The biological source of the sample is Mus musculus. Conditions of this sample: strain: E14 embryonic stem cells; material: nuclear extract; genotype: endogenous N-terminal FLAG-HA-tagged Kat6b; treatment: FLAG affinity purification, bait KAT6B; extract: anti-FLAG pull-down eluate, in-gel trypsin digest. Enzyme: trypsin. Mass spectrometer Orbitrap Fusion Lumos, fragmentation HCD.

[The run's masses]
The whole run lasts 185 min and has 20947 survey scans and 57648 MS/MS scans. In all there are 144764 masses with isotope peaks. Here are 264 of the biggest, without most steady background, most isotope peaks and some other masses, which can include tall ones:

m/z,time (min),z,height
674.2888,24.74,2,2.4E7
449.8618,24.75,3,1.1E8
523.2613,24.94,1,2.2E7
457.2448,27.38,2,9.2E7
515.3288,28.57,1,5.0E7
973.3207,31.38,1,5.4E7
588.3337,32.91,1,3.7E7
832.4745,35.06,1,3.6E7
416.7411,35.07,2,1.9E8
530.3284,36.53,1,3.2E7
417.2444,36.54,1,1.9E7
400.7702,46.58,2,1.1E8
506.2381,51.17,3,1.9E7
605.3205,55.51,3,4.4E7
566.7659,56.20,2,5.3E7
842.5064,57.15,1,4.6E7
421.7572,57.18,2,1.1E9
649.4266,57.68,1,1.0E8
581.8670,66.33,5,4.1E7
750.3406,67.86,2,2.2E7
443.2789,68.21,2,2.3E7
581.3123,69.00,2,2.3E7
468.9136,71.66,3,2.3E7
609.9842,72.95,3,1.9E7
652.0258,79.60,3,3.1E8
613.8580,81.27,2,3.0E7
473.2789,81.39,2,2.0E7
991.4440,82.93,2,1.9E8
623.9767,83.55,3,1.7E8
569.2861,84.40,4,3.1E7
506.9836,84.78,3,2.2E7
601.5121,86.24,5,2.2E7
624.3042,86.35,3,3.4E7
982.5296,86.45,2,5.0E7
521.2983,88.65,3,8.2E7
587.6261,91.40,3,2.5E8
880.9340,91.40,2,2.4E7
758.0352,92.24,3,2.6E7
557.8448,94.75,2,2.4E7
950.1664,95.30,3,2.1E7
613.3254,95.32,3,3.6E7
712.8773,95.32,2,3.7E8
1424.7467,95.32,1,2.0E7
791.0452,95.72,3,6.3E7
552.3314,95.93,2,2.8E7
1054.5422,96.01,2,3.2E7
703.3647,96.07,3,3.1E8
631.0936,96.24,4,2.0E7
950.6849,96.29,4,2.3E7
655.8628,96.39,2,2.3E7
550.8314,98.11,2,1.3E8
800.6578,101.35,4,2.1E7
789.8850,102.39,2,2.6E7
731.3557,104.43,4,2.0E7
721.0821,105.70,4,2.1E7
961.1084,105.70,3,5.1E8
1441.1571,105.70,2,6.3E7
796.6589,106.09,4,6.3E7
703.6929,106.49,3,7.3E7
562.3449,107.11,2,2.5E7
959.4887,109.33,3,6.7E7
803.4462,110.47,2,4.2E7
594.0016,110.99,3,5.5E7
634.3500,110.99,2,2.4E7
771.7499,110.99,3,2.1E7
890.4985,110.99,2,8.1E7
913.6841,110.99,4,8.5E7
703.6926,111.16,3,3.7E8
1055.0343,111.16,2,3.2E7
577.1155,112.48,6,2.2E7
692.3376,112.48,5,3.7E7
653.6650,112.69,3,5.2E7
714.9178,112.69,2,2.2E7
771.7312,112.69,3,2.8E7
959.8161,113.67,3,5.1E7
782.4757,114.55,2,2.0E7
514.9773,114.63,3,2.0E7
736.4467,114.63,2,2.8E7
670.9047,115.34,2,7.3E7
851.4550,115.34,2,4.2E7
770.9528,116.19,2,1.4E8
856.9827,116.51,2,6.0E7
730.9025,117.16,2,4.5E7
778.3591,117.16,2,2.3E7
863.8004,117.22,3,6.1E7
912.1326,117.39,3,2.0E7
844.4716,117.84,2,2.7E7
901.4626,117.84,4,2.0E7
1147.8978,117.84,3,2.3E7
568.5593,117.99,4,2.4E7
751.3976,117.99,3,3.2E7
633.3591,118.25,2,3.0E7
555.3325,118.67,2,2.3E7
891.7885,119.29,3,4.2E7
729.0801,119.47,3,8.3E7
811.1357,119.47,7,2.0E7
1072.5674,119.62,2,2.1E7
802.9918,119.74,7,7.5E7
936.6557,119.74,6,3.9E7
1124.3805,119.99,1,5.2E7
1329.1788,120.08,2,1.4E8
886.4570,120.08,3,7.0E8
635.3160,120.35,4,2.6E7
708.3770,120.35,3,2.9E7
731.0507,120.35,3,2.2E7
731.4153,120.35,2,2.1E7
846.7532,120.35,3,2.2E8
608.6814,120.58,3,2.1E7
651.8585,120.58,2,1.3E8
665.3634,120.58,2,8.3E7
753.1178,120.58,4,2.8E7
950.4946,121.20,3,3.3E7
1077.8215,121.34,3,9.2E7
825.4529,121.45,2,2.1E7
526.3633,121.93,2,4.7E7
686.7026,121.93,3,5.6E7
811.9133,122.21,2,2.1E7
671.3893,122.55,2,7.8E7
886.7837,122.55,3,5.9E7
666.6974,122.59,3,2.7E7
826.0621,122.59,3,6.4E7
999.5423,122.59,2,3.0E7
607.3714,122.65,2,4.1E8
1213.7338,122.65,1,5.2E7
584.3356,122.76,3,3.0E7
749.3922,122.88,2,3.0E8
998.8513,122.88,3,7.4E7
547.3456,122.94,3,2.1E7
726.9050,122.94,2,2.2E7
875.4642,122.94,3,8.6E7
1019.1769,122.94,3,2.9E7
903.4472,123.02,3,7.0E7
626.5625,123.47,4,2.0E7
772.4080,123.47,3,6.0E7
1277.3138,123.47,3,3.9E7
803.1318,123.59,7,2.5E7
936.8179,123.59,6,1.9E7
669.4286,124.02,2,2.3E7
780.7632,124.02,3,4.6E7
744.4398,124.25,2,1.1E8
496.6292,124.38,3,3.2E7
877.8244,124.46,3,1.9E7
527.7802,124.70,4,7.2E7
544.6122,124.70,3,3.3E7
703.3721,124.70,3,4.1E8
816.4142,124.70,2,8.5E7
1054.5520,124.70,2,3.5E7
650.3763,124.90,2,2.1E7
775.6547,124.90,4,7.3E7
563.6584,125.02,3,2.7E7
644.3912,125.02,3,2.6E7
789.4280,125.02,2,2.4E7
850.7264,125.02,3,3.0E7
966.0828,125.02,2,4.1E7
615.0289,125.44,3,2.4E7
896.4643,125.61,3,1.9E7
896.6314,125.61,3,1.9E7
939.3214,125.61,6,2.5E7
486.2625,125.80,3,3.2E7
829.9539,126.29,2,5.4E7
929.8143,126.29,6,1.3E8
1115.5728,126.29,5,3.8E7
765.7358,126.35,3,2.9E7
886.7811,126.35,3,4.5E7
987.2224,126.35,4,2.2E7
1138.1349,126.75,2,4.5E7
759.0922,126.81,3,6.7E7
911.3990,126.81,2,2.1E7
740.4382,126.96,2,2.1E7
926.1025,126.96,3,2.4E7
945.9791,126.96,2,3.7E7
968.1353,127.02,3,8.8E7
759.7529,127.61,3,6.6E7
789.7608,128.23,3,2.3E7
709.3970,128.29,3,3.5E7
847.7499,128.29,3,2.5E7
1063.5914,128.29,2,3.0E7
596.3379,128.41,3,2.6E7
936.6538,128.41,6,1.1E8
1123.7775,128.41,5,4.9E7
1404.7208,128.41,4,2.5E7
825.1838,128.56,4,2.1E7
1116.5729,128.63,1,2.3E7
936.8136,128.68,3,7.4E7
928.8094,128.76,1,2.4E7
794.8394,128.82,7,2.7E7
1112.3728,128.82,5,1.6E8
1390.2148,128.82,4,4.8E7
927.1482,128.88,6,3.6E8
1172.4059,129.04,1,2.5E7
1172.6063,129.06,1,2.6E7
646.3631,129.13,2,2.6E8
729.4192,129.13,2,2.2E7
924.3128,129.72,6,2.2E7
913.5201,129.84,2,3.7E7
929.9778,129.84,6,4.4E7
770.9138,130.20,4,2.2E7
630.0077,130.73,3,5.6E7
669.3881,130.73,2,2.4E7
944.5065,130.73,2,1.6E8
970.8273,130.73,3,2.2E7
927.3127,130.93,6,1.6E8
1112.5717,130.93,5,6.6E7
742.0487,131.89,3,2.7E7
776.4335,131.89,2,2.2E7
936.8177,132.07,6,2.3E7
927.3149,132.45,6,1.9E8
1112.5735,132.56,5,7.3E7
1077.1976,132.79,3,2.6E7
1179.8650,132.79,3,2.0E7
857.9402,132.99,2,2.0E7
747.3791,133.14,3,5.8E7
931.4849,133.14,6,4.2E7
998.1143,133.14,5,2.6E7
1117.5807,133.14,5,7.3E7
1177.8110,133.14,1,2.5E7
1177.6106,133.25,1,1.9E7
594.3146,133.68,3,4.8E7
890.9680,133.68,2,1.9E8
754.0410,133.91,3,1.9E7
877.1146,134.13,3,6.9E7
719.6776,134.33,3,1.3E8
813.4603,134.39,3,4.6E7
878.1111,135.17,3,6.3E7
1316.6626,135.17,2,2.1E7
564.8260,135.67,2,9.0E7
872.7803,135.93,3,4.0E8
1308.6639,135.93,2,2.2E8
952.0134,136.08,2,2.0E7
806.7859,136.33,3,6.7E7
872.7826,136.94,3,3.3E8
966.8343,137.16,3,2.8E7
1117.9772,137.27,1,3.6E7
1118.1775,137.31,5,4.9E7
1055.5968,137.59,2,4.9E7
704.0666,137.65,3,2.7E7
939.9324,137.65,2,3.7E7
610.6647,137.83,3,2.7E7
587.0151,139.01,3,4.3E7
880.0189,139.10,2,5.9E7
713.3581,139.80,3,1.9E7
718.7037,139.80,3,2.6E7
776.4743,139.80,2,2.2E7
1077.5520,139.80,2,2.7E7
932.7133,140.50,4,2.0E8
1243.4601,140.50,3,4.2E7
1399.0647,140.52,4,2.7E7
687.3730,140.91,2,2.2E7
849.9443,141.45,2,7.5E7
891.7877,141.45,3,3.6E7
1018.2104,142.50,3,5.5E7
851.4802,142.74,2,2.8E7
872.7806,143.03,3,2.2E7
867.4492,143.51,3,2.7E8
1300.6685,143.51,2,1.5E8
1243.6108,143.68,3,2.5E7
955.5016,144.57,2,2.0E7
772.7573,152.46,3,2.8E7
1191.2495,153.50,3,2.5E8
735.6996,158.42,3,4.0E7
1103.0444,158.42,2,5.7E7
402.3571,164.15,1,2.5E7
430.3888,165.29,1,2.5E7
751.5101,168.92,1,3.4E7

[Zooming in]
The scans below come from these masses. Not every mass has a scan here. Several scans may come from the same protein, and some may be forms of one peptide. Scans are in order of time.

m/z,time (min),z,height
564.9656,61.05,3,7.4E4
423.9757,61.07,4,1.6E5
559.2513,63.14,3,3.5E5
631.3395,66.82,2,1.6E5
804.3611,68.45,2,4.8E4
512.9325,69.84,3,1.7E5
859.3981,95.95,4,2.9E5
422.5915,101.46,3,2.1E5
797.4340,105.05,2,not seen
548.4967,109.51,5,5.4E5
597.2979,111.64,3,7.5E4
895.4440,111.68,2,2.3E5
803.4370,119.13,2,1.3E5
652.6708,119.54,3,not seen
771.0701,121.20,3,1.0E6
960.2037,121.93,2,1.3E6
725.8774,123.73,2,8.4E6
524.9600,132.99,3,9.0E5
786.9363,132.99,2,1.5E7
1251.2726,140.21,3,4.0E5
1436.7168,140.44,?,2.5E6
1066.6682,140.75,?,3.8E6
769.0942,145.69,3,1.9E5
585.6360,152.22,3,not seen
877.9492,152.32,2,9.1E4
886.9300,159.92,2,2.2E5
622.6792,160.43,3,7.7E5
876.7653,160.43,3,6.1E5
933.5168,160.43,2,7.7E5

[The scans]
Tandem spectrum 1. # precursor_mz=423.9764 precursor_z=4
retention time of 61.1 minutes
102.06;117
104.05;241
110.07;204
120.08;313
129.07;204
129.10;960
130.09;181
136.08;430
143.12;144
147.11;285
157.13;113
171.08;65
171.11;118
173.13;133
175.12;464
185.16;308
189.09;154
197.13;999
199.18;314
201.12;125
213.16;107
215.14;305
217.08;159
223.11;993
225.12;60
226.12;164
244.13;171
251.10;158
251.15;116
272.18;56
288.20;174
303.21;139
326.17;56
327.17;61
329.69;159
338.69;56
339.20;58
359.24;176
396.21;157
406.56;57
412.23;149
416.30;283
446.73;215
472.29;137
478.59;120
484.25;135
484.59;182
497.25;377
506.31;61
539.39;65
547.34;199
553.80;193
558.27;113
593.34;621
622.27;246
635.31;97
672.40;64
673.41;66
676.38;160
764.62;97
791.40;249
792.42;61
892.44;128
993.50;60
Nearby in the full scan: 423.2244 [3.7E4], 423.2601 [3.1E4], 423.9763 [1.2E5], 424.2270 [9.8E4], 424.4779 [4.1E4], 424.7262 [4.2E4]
Annotation:
175.12: y1 +R
303.21: y2 +K
416.30: y3 +I
547.34: y4 +M
676.38: y5 +E
338.69: y5^2+
791.40: y6 +D
396.21: y6^2+
892.44: y7 +T
446.73: y7^2+
993.50: y8 +T
497.25: y8^2+
553.80: y9^2+ +I
412.23: y10^3+ +K
484.25: y12^3+ +TD
329.69: y5-H2O^2+
225.12: b2-H2O
326.17: b3-H2O
102.06: a1
215.14: a2
104.05: imm M
484.59: y12^3+ M+1
Proposed peptides:
1) EITDKITTDEMIKR 99%
Protein: Sister chromatid cohesion protein PDS5 homolog A (Pds5a, Q6A026)

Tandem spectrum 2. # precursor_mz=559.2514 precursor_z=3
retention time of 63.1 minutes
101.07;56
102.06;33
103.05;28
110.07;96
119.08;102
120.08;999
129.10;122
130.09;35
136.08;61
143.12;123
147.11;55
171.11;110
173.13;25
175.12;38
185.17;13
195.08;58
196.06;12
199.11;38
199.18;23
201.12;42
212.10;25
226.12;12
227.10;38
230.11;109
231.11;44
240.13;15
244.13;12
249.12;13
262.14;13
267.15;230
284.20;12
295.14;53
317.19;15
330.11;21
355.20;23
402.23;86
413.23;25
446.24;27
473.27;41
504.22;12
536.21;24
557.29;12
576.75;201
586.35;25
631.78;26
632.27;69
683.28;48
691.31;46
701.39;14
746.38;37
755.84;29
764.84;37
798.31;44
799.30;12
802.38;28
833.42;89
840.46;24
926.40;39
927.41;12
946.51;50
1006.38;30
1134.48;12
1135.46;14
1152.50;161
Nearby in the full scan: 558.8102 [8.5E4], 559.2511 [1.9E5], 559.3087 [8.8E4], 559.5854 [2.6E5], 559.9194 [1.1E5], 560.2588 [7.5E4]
Annotation:
147.11: y1 +K
262.14: y2 +D
536.21: y4 +C(cam)N
683.28: y5 +F
798.31: y6 +D
926.40: y7 +K
1152.50: y9 +PE
576.75: y9^2+
691.31: y11^2+ +TQ
764.84: y12^2+ +F
295.14: b2 +FF
129.10: y1-H2O
130.09: y1-NH3
244.13: y2-H2O
1134.48: y9-H2O
1135.46: y9-NH3
631.78: y10-H2O^2+
632.27: y10-NH3^2+
755.84: y12-H2O^2+
267.15: a2
199.11: internal PE-CO
212.10: internal TQ-H2O
226.12: internal QP
227.10: internal PE
230.11: internal TQ
231.11: internal FT-H2O
249.12: internal FT
355.20: internal PEK
101.07: imm Q
102.06: imm E
120.08: imm F
Proposed peptides:
1) FFTQPEKDFC(cam)NDK 99%
Protein: Sister chromatid cohesion protein PDS5 homolog A (Pds5a, Q6A026)

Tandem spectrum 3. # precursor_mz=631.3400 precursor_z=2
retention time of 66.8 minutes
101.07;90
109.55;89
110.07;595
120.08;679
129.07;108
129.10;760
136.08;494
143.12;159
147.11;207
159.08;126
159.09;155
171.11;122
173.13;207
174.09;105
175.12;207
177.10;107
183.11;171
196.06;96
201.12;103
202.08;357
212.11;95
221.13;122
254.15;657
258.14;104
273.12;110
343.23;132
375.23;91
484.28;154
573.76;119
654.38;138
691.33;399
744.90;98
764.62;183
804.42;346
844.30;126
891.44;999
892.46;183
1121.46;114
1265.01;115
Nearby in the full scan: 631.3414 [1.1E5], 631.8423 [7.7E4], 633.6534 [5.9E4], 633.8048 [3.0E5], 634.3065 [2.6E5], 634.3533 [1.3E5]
Annotation:
175.12: y1 +R
375.23: y3 +TV
691.33: y6 +SND
804.42: y7 +L
891.44: y8 +S
201.12: b2 +LS
183.11: b2-H2O
254.15: b3-H2O
173.13: a2
258.14: internal SAV
Proposed peptides:
1) LSAVSLSNDTVR 99%
Protein: SCAN domain containing 3 (Zbed5, B2RPU8)

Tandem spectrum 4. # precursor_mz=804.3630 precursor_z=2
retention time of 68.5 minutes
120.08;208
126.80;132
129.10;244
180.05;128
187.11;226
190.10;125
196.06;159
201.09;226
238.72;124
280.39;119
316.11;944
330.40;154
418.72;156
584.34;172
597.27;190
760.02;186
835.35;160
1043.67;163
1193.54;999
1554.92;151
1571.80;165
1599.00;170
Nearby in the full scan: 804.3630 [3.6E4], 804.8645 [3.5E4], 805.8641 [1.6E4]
Annotation:
1193.54: y10
597.27: y10^2+
201.09: b2 +AE
316.11: b3 +D
120.08: imm F
Proposed peptides:
1) AEDVPETAQEDFTR 60%
2) other 40%
Protein: SCAN domain containing 3 (Zbed5, B2RPU8), if the peptide is right

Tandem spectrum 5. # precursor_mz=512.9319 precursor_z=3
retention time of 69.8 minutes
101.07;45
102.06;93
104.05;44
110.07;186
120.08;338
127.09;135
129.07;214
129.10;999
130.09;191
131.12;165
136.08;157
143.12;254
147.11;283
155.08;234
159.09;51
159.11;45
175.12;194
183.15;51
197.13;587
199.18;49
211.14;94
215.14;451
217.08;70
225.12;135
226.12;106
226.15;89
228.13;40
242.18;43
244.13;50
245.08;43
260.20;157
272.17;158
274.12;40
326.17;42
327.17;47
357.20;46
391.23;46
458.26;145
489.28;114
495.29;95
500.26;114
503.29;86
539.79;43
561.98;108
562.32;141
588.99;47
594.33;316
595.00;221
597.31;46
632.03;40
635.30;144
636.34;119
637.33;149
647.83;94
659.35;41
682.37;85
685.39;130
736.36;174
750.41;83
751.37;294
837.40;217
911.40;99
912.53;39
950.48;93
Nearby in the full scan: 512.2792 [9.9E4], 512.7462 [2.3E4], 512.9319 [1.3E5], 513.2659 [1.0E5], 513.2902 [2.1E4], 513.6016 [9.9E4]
Against scan 1, this peptide measures about 156.10 Da lighter. Moved by the same mass: scan 1's y2 to 147.11 (y1 here), y3 to 260.20 (y2 here), y4 to 391.23 (y3 here), y6 to 635.30 (y5 here), y7 to 736.36 (y6 here).
Annotation:
147.11: y1 +K
260.20: y2 +I
391.23: y3 +M
635.30: y5 +DE
736.36: y6 +T
837.40: y7 +T
950.48: y8 +I
539.79: y9^2+ +K
597.31: y10^2+ +D
647.83: y11^2+ +T
129.10: y1-H2O
130.09: y1-NH3
242.18: y2-H2O
225.12: b2-H2O
326.17: b3-H2O
682.37: b6-H2O
500.26: b9-H2O^2+
102.06: a1
215.14: a2
458.26: internal ITDK
104.05: imm M
Proposed peptides:
1) EITDKITTDEMIK 99%
Protein: Sister chromatid cohesion protein PDS5 homolog A (Pds5a, Q6A026)

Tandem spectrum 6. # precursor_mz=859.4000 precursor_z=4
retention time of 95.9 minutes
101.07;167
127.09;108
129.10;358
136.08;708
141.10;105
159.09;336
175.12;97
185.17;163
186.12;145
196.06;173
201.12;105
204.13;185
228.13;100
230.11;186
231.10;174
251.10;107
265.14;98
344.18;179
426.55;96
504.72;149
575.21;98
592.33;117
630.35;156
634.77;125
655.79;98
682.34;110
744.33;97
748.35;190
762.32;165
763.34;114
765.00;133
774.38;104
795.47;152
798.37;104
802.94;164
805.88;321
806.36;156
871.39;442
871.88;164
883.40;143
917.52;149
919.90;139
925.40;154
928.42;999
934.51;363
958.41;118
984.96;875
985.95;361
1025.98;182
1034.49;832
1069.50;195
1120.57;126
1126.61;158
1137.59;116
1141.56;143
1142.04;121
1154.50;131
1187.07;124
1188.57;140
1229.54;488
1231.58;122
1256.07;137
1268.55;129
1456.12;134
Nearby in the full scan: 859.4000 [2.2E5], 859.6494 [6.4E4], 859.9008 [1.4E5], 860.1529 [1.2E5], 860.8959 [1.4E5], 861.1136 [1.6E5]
Annotation:
204.13: y2 +GK
630.35: y6
1137.59: y10
748.35: y13^2+ +DQD
805.88: y14^2+ +D
871.39: y15^2+ +M
928.42: y16^2+ +N
984.96: y17^2+ +I
1034.49: y18^2+ +V
762.32: b7
925.40: b8 +Y
1154.50: b10 +TQ
1268.55: b11 +N
129.10: y1-H2O
186.12: y2-H2O
1120.57: y10-NH3
682.34: y12-NH3^2+
919.90: y16-NH3^2+
1025.98: y18-NH3^2+
744.33: b7-H2O
127.09: a2
201.12: internal SL
228.13: internal IN
230.11: internal TQ
251.10: internal SY
101.07: imm Q
136.08: imm Y
Proposed peptides:
1) GPSYEDLYTQNVVINMDDQDDVHRPSLEGK 90%
Protein: General transcription factor IIE subunit 1 (Gtf2e1, Q9D0D5)

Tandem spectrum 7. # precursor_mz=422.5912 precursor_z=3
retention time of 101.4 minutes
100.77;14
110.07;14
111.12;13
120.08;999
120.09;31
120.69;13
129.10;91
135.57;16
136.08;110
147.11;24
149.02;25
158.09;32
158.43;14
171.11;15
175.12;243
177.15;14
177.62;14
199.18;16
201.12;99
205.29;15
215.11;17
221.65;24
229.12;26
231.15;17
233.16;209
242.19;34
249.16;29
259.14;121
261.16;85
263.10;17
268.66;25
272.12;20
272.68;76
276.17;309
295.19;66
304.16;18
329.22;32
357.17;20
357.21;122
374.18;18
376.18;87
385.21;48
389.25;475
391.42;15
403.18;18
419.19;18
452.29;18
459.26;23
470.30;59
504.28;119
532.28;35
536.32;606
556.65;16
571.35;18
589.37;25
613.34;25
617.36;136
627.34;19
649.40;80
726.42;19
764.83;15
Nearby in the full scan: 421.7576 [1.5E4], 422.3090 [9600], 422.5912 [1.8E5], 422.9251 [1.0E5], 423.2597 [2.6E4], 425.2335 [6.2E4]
Annotation:
175.12: y1 +R
276.17: y2 +T
389.25: y3 +I
536.32: y4 +F
268.66: y4^2+
649.40: y5 +L
242.19: b2 +LK
357.21: b3 +D
470.30: b4 +I
617.36: b5 +F
158.09: y1-NH3
259.14: y2-NH3
504.28: y8-NH3^2+
329.22: a3
589.37: a5
201.12: internal DI-CO
229.12: internal DI
233.16: internal IF-CO
261.16: internal IF
376.18: internal DIF
120.08: imm F
Proposed peptides:
1) LKDIFLFITR 99%
Protein: Sister chromatid cohesion protein PDS5 homolog A (Pds5a, Q6A026)

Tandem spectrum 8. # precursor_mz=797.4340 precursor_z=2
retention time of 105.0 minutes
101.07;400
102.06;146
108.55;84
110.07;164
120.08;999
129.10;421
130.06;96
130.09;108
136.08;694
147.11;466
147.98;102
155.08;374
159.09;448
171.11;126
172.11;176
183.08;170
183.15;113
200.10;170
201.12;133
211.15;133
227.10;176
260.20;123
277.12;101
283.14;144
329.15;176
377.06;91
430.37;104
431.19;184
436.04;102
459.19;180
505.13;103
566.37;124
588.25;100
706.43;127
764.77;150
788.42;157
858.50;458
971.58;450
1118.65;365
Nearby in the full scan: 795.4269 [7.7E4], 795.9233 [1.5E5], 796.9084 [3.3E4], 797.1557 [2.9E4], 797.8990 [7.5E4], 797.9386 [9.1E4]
Annotation:
147.11: y1 +K
260.20: y2 +L
858.50: y8
971.58: y9 +L
1118.65: y10 +F
200.10: b2 +QA
329.15: b3 +E
129.10: y1-H2O
130.09: y1-NH3
183.08: b2-NH3
459.19: b4-NH3
101.07: a1
172.11: a2
788.42: precursor-H2O^2+
201.12: internal LS
277.12: internal EF
102.06: imm E
120.08: imm F
Proposed peptides:
1) QAEFFLSQQAALLK 99%
Protein: Anaphase-promoting complex subunit 5 (Anapc5, Q8BTZ4)

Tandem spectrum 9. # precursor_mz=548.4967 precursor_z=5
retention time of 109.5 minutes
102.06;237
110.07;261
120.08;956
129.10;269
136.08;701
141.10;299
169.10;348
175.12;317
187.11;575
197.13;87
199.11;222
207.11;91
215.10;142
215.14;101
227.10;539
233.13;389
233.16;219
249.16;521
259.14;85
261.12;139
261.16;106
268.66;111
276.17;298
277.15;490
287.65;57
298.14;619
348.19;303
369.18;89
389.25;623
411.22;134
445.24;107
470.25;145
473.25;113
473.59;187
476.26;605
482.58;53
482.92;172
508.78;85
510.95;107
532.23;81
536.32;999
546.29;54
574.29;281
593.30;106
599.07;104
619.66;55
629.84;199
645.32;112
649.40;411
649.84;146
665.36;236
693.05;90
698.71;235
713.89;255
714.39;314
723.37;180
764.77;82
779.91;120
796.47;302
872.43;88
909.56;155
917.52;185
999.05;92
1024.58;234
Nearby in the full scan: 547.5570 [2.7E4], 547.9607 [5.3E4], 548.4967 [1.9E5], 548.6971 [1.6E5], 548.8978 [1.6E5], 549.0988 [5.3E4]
Relative to scan 7, the neutral mass is about 1472.70 Da heavier. The peaks in common include scan 7's y1, y2, y3, y4, y4^2+ and y5.
Annotation:
175.12: y1 +R
276.17: y2 +T
389.25: y3 +I
536.32: y4 +F
268.66: y4^2+
649.40: y5 +L
796.47: y6 +F
909.56: y7 +I
1024.58: y8 +D
917.52: y15^2+
999.05: y16^2+ +Y
698.71: y17^3+ +P
277.15: b2 +IY
348.19: b3 +A
445.24: b4 +P
574.29: b5 +E
645.32: b6 +A
259.14: b2-H2O
249.16: a2
546.29: a5
141.10: internal AP-CO
169.10: internal AP
197.13: internal IT-H2O
199.11: internal PE-CO
215.14: internal IT
227.10: internal PE
233.13: internal PY-CO
233.16: internal IF-CO
261.12: internal PY
261.16: internal IF
298.14: internal APE
369.18: internal APEA
102.06: imm E
110.07: imm H
120.08: imm F
136.08: imm Y
Proposed peptides:
1) IYAPEAPYTSHDKLKDIFLFITR 99%
Protein: Sister chromatid cohesion protein PDS5 homolog A (Pds5a, Q6A026)

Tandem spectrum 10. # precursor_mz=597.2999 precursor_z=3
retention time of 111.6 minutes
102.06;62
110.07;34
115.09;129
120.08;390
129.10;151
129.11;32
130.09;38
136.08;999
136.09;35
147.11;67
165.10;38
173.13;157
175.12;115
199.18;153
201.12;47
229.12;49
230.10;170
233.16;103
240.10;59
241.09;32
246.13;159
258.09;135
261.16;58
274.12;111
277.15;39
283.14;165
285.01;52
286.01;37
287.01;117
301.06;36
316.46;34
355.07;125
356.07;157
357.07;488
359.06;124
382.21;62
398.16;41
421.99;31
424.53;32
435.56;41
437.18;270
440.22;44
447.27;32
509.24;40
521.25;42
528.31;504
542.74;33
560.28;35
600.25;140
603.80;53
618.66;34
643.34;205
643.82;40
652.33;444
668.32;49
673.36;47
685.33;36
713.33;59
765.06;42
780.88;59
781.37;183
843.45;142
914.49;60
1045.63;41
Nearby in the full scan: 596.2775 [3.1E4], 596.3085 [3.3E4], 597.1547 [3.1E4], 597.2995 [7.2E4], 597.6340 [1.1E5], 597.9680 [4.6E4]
Annotation:
147.11: y1 +K
528.31: y5
643.34: y6 +D
843.45: y8 +SL
914.49: y9 +A
274.12: b2 +C(cam)L
437.18: b3 +Y
600.25: b4 +Y
713.33: b5 +L
129.10: y1-H2O
130.09: y1-NH3
246.13: a2
685.33: a5
283.14: internal PNA
382.21: internal PNAV
440.22: internal LYY
136.08: imm Y
Proposed peptides:
1) C(cam)LYYLYASLDPNAVK 99%
Protein: Sister chromatid cohesion protein PDS5 homolog A (Pds5a, Q6A026)

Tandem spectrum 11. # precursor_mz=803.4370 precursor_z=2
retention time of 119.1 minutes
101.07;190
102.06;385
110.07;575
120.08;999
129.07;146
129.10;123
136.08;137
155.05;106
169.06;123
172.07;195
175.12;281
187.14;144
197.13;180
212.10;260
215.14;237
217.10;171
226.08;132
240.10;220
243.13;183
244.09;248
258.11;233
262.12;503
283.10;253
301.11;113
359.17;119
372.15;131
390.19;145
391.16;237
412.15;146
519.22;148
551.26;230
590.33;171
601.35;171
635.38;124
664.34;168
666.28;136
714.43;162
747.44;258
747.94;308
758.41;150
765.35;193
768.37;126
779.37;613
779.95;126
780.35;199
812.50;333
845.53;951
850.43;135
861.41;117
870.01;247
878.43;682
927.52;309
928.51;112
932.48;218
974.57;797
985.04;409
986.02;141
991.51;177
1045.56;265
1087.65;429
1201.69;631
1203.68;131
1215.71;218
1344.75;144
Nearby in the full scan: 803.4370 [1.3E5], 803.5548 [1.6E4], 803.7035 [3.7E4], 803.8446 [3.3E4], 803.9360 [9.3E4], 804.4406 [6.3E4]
Annotation:
175.12: y1 +R
635.38: y5
845.53: y7 +PI
974.57: y8 +E
1087.65: y9 +I
1215.71: y10 +Q
1344.75: y11 +E
262.12: b2 +FN
391.16: b3 +E
519.22: b4 +Q
372.15: internal NEQ
101.07: imm Q
102.06: imm E
120.08: imm F
136.08: imm Y
Proposed peptides:
1) FNEQIEPIYALLR 99%
Protein: General transcription factor IIE subunit 1 (Gtf2e1, Q9D0D5)

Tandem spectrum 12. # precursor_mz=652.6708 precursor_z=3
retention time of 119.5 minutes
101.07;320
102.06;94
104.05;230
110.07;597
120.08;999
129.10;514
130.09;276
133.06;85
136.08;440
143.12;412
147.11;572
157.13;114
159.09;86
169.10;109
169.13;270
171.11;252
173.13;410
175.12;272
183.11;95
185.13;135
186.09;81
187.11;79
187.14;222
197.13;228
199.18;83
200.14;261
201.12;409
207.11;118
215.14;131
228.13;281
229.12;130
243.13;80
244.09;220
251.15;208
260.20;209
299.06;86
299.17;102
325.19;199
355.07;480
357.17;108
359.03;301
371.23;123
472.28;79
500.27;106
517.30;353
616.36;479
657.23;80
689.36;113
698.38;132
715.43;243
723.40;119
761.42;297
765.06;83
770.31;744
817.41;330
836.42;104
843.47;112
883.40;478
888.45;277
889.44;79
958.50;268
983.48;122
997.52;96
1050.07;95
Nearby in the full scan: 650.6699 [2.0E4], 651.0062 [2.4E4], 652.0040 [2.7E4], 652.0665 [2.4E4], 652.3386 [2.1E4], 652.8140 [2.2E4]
Annotation:
147.11: y1 +K
260.20: y2 +I
517.30: y4 +QE
616.36: y5 +V
715.43: y6 +V
958.50: y8 +DQ
251.15: b2 +IH
770.31: b7
883.40: b8 +I
129.10: y1-H2O
130.09: y1-NH3
371.23: y3-H2O
500.27: y4-NH3
357.17: internal LDQ
101.07: imm Q
102.06: imm E
104.05: imm M
110.07: imm H
Proposed peptides:
1) IHDMSADILDQVVQEIK via the M+2 peak 99%
Protein: SCAN domain containing 3 (Zbed5, B2RPU8)

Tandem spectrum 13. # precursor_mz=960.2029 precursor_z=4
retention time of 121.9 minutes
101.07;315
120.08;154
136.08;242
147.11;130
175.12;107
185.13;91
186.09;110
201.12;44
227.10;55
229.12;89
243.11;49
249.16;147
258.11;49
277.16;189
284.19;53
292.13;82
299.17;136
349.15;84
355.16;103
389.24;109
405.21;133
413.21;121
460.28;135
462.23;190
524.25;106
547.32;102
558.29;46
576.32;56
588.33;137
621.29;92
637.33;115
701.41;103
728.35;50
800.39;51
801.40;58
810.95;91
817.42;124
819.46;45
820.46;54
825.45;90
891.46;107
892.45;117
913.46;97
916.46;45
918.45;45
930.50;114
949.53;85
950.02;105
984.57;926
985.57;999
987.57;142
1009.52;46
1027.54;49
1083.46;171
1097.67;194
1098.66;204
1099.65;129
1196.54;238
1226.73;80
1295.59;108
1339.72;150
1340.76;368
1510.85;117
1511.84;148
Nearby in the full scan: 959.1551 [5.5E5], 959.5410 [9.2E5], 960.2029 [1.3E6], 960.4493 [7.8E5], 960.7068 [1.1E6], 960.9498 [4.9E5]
Annotation:
175.12: y1 +R
1083.46: y8
1196.54: y9 +I
1295.59: y10 +V
185.13: b2 +LA
621.29: b10^2+
728.35: b12^2+ +IT
101.07: imm Q
120.08: imm F
136.08: imm Y
Proposed peptides:
1) LAQEPC(cam)YHEIITPEQFQLC(cam)ALVINDEC(cam)YQVR via the M+1 peak 35%
2) LAQEPC(cam)YHEIITPEQFQ(deam)LC(cam)ALVINDEC(cam)YQVR 10%
3) LAQEPC(cam)YHEIITPEQ(deam)FQLC(cam)ALVINDEC(cam)YQVR 10%
4) other 45%
Protein: Sister chromatid cohesion protein PDS5 homolog A (Pds5a, Q6A026), if the peptide is right

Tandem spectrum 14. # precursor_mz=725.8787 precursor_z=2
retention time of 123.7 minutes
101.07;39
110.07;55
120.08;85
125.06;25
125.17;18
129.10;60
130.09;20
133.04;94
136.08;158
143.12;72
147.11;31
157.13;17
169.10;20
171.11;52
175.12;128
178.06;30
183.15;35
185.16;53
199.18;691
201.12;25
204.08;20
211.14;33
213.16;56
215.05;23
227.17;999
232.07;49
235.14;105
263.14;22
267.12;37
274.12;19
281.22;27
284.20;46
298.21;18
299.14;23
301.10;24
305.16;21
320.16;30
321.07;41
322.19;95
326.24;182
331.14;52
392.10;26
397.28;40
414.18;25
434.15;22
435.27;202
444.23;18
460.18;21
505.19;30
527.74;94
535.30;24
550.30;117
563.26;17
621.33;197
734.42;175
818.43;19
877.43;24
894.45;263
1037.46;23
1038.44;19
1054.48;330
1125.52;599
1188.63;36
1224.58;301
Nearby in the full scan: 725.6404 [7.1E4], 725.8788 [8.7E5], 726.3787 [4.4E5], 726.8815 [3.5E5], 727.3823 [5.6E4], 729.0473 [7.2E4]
Annotation:
175.12: y1 +R
322.19: y2 +F
435.27: y3 +I
550.30: y4 +D
621.33: y5 +A
734.42: y6 +L
894.45: y7 +C(cam)
1054.48: y8 +C(cam)
527.74: y8^2+
1125.52: y9 +A
563.26: y9^2+
1224.58: y10 +V
227.17: b2 +LL
326.24: b3 +V
397.28: b4 +A
305.16: y2-NH3
877.43: y7-NH3
1037.46: y8-NH3
199.18: a2
143.12: internal VA-CO
171.11: internal VA
185.16: internal LV-CO
204.08: internal AC(cam)-CO
213.16: internal LV
232.07: internal AC(cam)
274.12: internal C(cam)L
284.20: internal LVA
321.07: internal C(cam)C(cam)
331.14: internal VAC(cam)
392.10: internal AC(cam)C(cam)
434.15: internal C(cam)C(cam)L
444.23: internal LVAC(cam)
460.18: internal C(cam)LAD
505.19: internal AC(cam)C(cam)L
120.08: imm F
133.04: imm C(cam)
Proposed peptides:
1) LLVAC(cam)C(cam)LADIFR 99%
Protein: Sister chromatid cohesion protein PDS5 homolog A (Pds5a, Q6A026) (or a close relative)

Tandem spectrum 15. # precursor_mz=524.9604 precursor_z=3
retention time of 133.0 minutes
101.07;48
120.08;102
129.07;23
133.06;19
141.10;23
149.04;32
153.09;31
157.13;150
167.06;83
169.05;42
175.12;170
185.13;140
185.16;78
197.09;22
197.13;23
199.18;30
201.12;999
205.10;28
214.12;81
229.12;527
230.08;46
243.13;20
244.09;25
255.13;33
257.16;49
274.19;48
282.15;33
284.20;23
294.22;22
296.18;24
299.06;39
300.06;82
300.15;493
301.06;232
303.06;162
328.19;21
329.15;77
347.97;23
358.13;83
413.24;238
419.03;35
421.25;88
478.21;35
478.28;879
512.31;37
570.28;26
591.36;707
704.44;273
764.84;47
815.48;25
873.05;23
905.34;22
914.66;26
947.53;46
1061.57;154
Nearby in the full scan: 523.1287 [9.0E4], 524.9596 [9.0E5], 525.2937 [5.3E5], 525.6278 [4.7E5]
Annotation:
175.12: y1 +R
274.19: y2 +V
421.25: y3 +F
478.28: y4 +G
591.36: y5 +L
296.18: y5^2+
704.44: y6 +L
947.53: y8 +DQ
1061.57: y9 +N
229.12: b2 +DL
300.15: b3 +A
413.24: b4 +L
512.31: b5 +V
257.16: y2-NH3
815.48: y7-NH3
282.15: b3-H2O
201.12: a2
157.13: internal LA-CO
185.13: internal LA
205.10: internal GF
214.12: internal VN
230.08: internal ND
244.09: internal DQ
284.20: internal ALV
329.15: internal VND
358.13: internal NDQ
101.07: imm Q
120.08: imm F
Proposed peptides:
1) DLALVNDQLLGFVR 99%
Protein: Sister chromatid cohesion protein PDS5 homolog A (Pds5a, Q6A026)

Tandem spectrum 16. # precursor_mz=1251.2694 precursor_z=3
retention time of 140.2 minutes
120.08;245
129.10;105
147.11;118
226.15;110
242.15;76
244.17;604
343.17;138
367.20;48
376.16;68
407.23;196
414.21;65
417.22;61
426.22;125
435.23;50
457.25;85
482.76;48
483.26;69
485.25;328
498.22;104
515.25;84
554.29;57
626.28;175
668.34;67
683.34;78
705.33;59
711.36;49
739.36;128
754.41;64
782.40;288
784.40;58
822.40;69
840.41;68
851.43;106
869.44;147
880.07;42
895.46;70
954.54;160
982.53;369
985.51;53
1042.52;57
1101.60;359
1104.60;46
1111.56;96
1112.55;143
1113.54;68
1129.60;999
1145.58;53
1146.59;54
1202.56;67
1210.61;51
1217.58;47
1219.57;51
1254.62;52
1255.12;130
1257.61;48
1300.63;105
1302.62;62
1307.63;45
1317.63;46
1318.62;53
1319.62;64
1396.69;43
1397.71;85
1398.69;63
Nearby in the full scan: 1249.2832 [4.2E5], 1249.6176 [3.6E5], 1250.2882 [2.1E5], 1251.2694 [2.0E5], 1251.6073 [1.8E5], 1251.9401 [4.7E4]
Annotation:
147.11: y1 +K
1111.56: y10
1210.61: y11 +V
343.17: b3 +ADR
414.21: b4 +A
754.41: b8
840.41: b16^2+
1319.62: b26^2+
129.10: y1-H2O
120.08: imm F
1112.55: y10 M+1
Proposed peptides:
1) ADRAGVLAGHDNRVSC(cam)LGVTDDGMAVATGSWDSFLK via the M+3 peak 60%
2) other 40%
Protein: Guanine nucleotide-binding protein G(I)/G(S)/G(T) subunit beta-1 (Gnb1, P62874), if the peptide is right

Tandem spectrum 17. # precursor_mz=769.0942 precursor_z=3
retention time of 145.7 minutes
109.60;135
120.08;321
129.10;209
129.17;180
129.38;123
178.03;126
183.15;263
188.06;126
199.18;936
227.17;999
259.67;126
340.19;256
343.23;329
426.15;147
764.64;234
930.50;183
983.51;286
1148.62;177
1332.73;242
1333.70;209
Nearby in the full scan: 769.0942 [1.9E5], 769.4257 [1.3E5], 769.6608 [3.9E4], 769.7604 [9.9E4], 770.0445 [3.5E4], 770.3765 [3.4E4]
Annotation:
343.23: y3 +PVK
930.50: y8
1148.62: y10 +FA
1332.73: y12 +AI
983.51: y17^2+
227.17: b2 +LL
129.10: y1-H2O
199.18: a2
340.19: internal PLE
120.08: imm F
Proposed peptides:
1) LLLPLEYMAIFALC(cam)AKDPVK 90%
Protein: Sister chromatid cohesion protein PDS5 homolog A (Pds5a, Q6A026)

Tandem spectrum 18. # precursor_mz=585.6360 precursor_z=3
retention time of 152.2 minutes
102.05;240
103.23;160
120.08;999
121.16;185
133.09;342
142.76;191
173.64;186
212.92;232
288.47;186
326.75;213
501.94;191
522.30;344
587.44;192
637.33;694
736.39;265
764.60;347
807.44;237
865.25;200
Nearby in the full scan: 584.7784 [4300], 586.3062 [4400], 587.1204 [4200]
Annotation:
522.30: y4
637.33: y5 +D
736.39: y6 +V
807.44: y7 +A
102.05: imm E
120.08: imm F
Proposed peptides:
1) TATALDVFEAVDSFLR 90%
Protein: SCAN domain containing 3 (Zbed5, B2RPU8)

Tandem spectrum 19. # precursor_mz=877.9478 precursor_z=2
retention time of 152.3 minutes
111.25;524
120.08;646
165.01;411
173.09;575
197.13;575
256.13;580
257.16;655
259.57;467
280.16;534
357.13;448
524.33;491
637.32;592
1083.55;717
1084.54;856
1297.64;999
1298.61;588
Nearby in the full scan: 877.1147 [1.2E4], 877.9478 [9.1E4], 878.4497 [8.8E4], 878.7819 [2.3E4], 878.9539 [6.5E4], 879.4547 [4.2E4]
Annotation:
1083.55: y9
1297.64: y11 +DV
173.09: b2 +TA
256.13: b3-H2O
120.08: imm F
Proposed peptides:
1) TATALDVFEAVDSFLR 60%
2) other 40%
Protein: SCAN domain containing 3 (Zbed5, B2RPU8), if the peptide is right

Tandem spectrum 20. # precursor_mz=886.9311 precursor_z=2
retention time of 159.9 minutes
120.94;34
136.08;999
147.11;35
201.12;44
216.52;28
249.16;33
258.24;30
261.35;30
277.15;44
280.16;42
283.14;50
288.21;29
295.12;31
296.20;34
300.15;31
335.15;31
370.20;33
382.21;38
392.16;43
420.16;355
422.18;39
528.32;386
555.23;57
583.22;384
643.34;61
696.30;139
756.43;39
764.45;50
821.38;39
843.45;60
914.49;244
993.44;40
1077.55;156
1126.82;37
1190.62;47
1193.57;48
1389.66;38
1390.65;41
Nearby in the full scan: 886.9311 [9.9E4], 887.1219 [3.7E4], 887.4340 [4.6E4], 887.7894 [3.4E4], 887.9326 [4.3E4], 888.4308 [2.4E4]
Compared with scan 10, the neutral mass is about 17.03 Da lighter. Shared peaks include that scan's y1, y5, y6, y8 and y9. Moved by the same mass: scan 10's b3 to 420.16, b4 to 583.22, b5 to 696.30.
Annotation:
147.11: y1 +K
528.32: y5
643.34: y6 +D
756.43: y7 +L
843.45: y8 +S
914.49: y9 +A
1077.55: y10 +Y
420.16: b3 +C(pyrocam)LY
583.22: b4 +Y
696.30: b5 +L
370.20: y7-NH3^2+
392.16: a3
555.23: a4
201.12: internal SL
249.16: internal LY-CO
277.15: internal LY
283.14: internal PNA
382.21: internal PNAV
136.08: imm Y
Proposed peptides:
1) C(pyrocam)LYYLYASLDPNAVK 70%
2) other 30%
Protein: Sister chromatid cohesion protein PDS5 homolog A (Pds5a, Q6A026), if the peptide is right

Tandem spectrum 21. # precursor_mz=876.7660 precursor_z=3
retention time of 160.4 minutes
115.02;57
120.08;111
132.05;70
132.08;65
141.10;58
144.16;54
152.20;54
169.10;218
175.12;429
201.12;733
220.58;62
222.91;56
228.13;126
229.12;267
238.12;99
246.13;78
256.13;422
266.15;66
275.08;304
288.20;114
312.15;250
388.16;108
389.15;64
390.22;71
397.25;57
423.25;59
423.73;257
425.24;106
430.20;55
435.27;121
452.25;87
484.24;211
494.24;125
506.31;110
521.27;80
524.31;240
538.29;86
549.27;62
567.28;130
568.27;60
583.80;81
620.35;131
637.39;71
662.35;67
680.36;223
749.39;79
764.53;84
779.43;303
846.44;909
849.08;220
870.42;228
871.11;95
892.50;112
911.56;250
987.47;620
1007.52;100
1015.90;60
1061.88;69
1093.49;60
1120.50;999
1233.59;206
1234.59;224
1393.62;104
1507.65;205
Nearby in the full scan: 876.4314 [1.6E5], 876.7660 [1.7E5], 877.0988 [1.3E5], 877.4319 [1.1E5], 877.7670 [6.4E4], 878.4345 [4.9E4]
Annotation:
175.12: y1 +R
288.20: y2 +L
435.27: y3 +F
506.31: y4 +A
620.35: y5 +N
749.39: y6 +E
846.44: y7 +P
423.73: y7^2+
1234.59: y10 +LDC(cam)
229.12: b2 +DL
484.24: b5 +PAS
680.36: b7 +PV
662.35: b7-H2O
201.12: a2
238.12: internal PAS-H2O
256.13: internal PAS
312.15: internal PVD
388.16: internal INC(cam)
389.15: internal C(cam)LD
425.24: internal PVDL
452.25: internal PASPV
524.31: internal PVDLV
567.28: internal PASPVD
637.39: internal PVDLVI
120.08: imm F
Proposed peptides:
1) DLPASPVDLVINC(cam)LDC(cam)PENAFLR 99%
Protein: Enhancer of mRNA-decapping protein 3 (Edc3, Q8K2D3)

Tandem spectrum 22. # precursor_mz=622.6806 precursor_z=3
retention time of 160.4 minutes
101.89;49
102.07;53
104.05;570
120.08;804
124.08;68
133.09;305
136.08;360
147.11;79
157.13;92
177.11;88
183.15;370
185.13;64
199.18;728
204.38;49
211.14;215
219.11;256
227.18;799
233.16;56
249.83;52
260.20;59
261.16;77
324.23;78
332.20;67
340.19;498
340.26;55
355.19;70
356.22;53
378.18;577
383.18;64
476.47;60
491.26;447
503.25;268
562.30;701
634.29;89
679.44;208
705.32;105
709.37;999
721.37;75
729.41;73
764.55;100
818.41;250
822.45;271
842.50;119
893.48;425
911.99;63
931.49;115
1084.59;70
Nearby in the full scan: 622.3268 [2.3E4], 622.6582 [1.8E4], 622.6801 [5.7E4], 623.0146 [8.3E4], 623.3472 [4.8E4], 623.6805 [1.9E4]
Against scan 17, this peptide measures about 439.24 Da lighter. The peaks in common include that scan's b2. Moved by the same mass: scan 17's y8 to 491.26 (y4 here), y10 to 709.37 (y6 here), y12 to 893.48 (y8 here).
Annotation:
147.11: y1 +K
378.18: y3 +C(cam)A
491.26: y4 +L
562.30: y5 +A
709.37: y6 +F
355.19: y6^2+
822.45: y7 +I
893.48: y8 +A
227.18: b2 +LL
340.26: b3 +L
679.44: b6 +PLE
842.50: b7 +Y
199.18: a2
157.13: internal AI-CO
183.15: internal LP-CO
185.13: internal AI
211.14: internal LP
219.11: internal FA
233.16: internal IF-CO
261.16: internal IF
324.23: internal LLP
332.20: internal AIF
340.19: internal PLE
503.25: internal PLEY
634.29: internal PLEYM
705.32: internal PLEYMA
104.05: imm M
120.08: imm F
136.08: imm Y
Proposed peptides:
1) LLLPLEYMAIFALC(cam)AK 99%
Protein: Sister chromatid cohesion protein PDS5 homolog A (Pds5a, Q6A026)

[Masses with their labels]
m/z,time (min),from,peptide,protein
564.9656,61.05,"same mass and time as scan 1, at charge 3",EITDKITTDEMIKR,Pds5a
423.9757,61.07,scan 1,EITDKITTDEMIKR,Pds5a
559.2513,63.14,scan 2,FFTQPEKDFC(cam)NDK,Pds5a
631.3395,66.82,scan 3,LSAVSLSNDTVR,Zbed5
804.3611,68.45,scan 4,AEDVPETAQEDFTR (uncertain),"Zbed5, if the peptide is right"
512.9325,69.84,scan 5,EITDKITTDEMIK,Pds5a
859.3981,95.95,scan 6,GPSYEDLYTQNVVINMDDQDDVHRPSLEGK,Gtf2e1
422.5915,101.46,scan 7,LKDIFLFITR,Pds5a
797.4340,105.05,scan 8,QAEFFLSQQAALLK,Anapc5
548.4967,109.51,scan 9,IYAPEAPYTSHDKLKDIFLFITR,Pds5a
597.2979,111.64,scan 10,C(cam)LYYLYASLDPNAVK,Pds5a
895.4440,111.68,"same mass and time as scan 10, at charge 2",C(cam)LYYLYASLDPNAVK,Pds5a
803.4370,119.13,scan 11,FNEQIEPIYALLR,Gtf2e1
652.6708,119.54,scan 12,IHDMSADILDQVVQEIK via the M+2 peak,Zbed5
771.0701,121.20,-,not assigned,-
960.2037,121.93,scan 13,LAQEPC(cam)YHEIITPEQFQLC(cam)ALVINDEC(cam)YQVR via the M+1 peak (only a guess),"Pds5a, if the peptide is right"
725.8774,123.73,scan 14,LLVAC(cam)C(cam)LADIFR,Pds5a (or a close relative)
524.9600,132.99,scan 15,DLALVNDQLLGFVR,Pds5a
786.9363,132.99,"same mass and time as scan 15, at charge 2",DLALVNDQLLGFVR,Pds5a
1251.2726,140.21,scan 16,ADRAGVLAGHDNRVSC(cam)LGVTDDGMAVATGSWDSFLK via the M+3 peak (uncertain),"Gnb1, if the peptide is right"
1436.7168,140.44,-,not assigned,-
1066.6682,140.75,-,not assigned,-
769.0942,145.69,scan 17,LLLPLEYMAIFALC(cam)AKDPVK,Pds5a
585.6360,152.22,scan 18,TATALDVFEAVDSFLR,Zbed5
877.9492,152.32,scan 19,TATALDVFEAVDSFLR (uncertain),"Zbed5, if the peptide is right"
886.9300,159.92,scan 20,C(pyrocam)LYYLYASLDPNAVK (uncertain),"Pds5a, if the peptide is right"
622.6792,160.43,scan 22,LLLPLEYMAIFALC(cam)AK,Pds5a
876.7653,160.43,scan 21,DLPASPVDLVINC(cam)LDC(cam)PENAFLR,Edc3
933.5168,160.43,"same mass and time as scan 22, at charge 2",LLLPLEYMAIFALC(cam)AK,Pds5a

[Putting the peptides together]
- Scans 1, 2, 5, 7, 9, 10, 14, 15, 17 and 22: 10 peptides of Sister chromatid cohesion protein PDS5 homolog A (Pds5a, Q6A026). These scans cover residues 30-43, 87-121, 390-403, 485-499, 942-961 and 1106-1118 of its 1332 residues. 1 of the peptides could also come from a close relative. Scans 13 and 20 may belong here too.
- Scans 3, 12 and 18: 3 peptides of SCAN domain containing 3 (Zbed5, B2RPU8). These scans cover residues 297-308, 311-327 and 375-390 of its 756 residues. Scans 4 and 19 may belong here too.
- Scans 6 and 11: 2 peptides of General transcription factor IIE subunit 1 (Gtf2e1, Q9D0D5). These scans cover residues 180-192 and 243-272 of its 440 residues.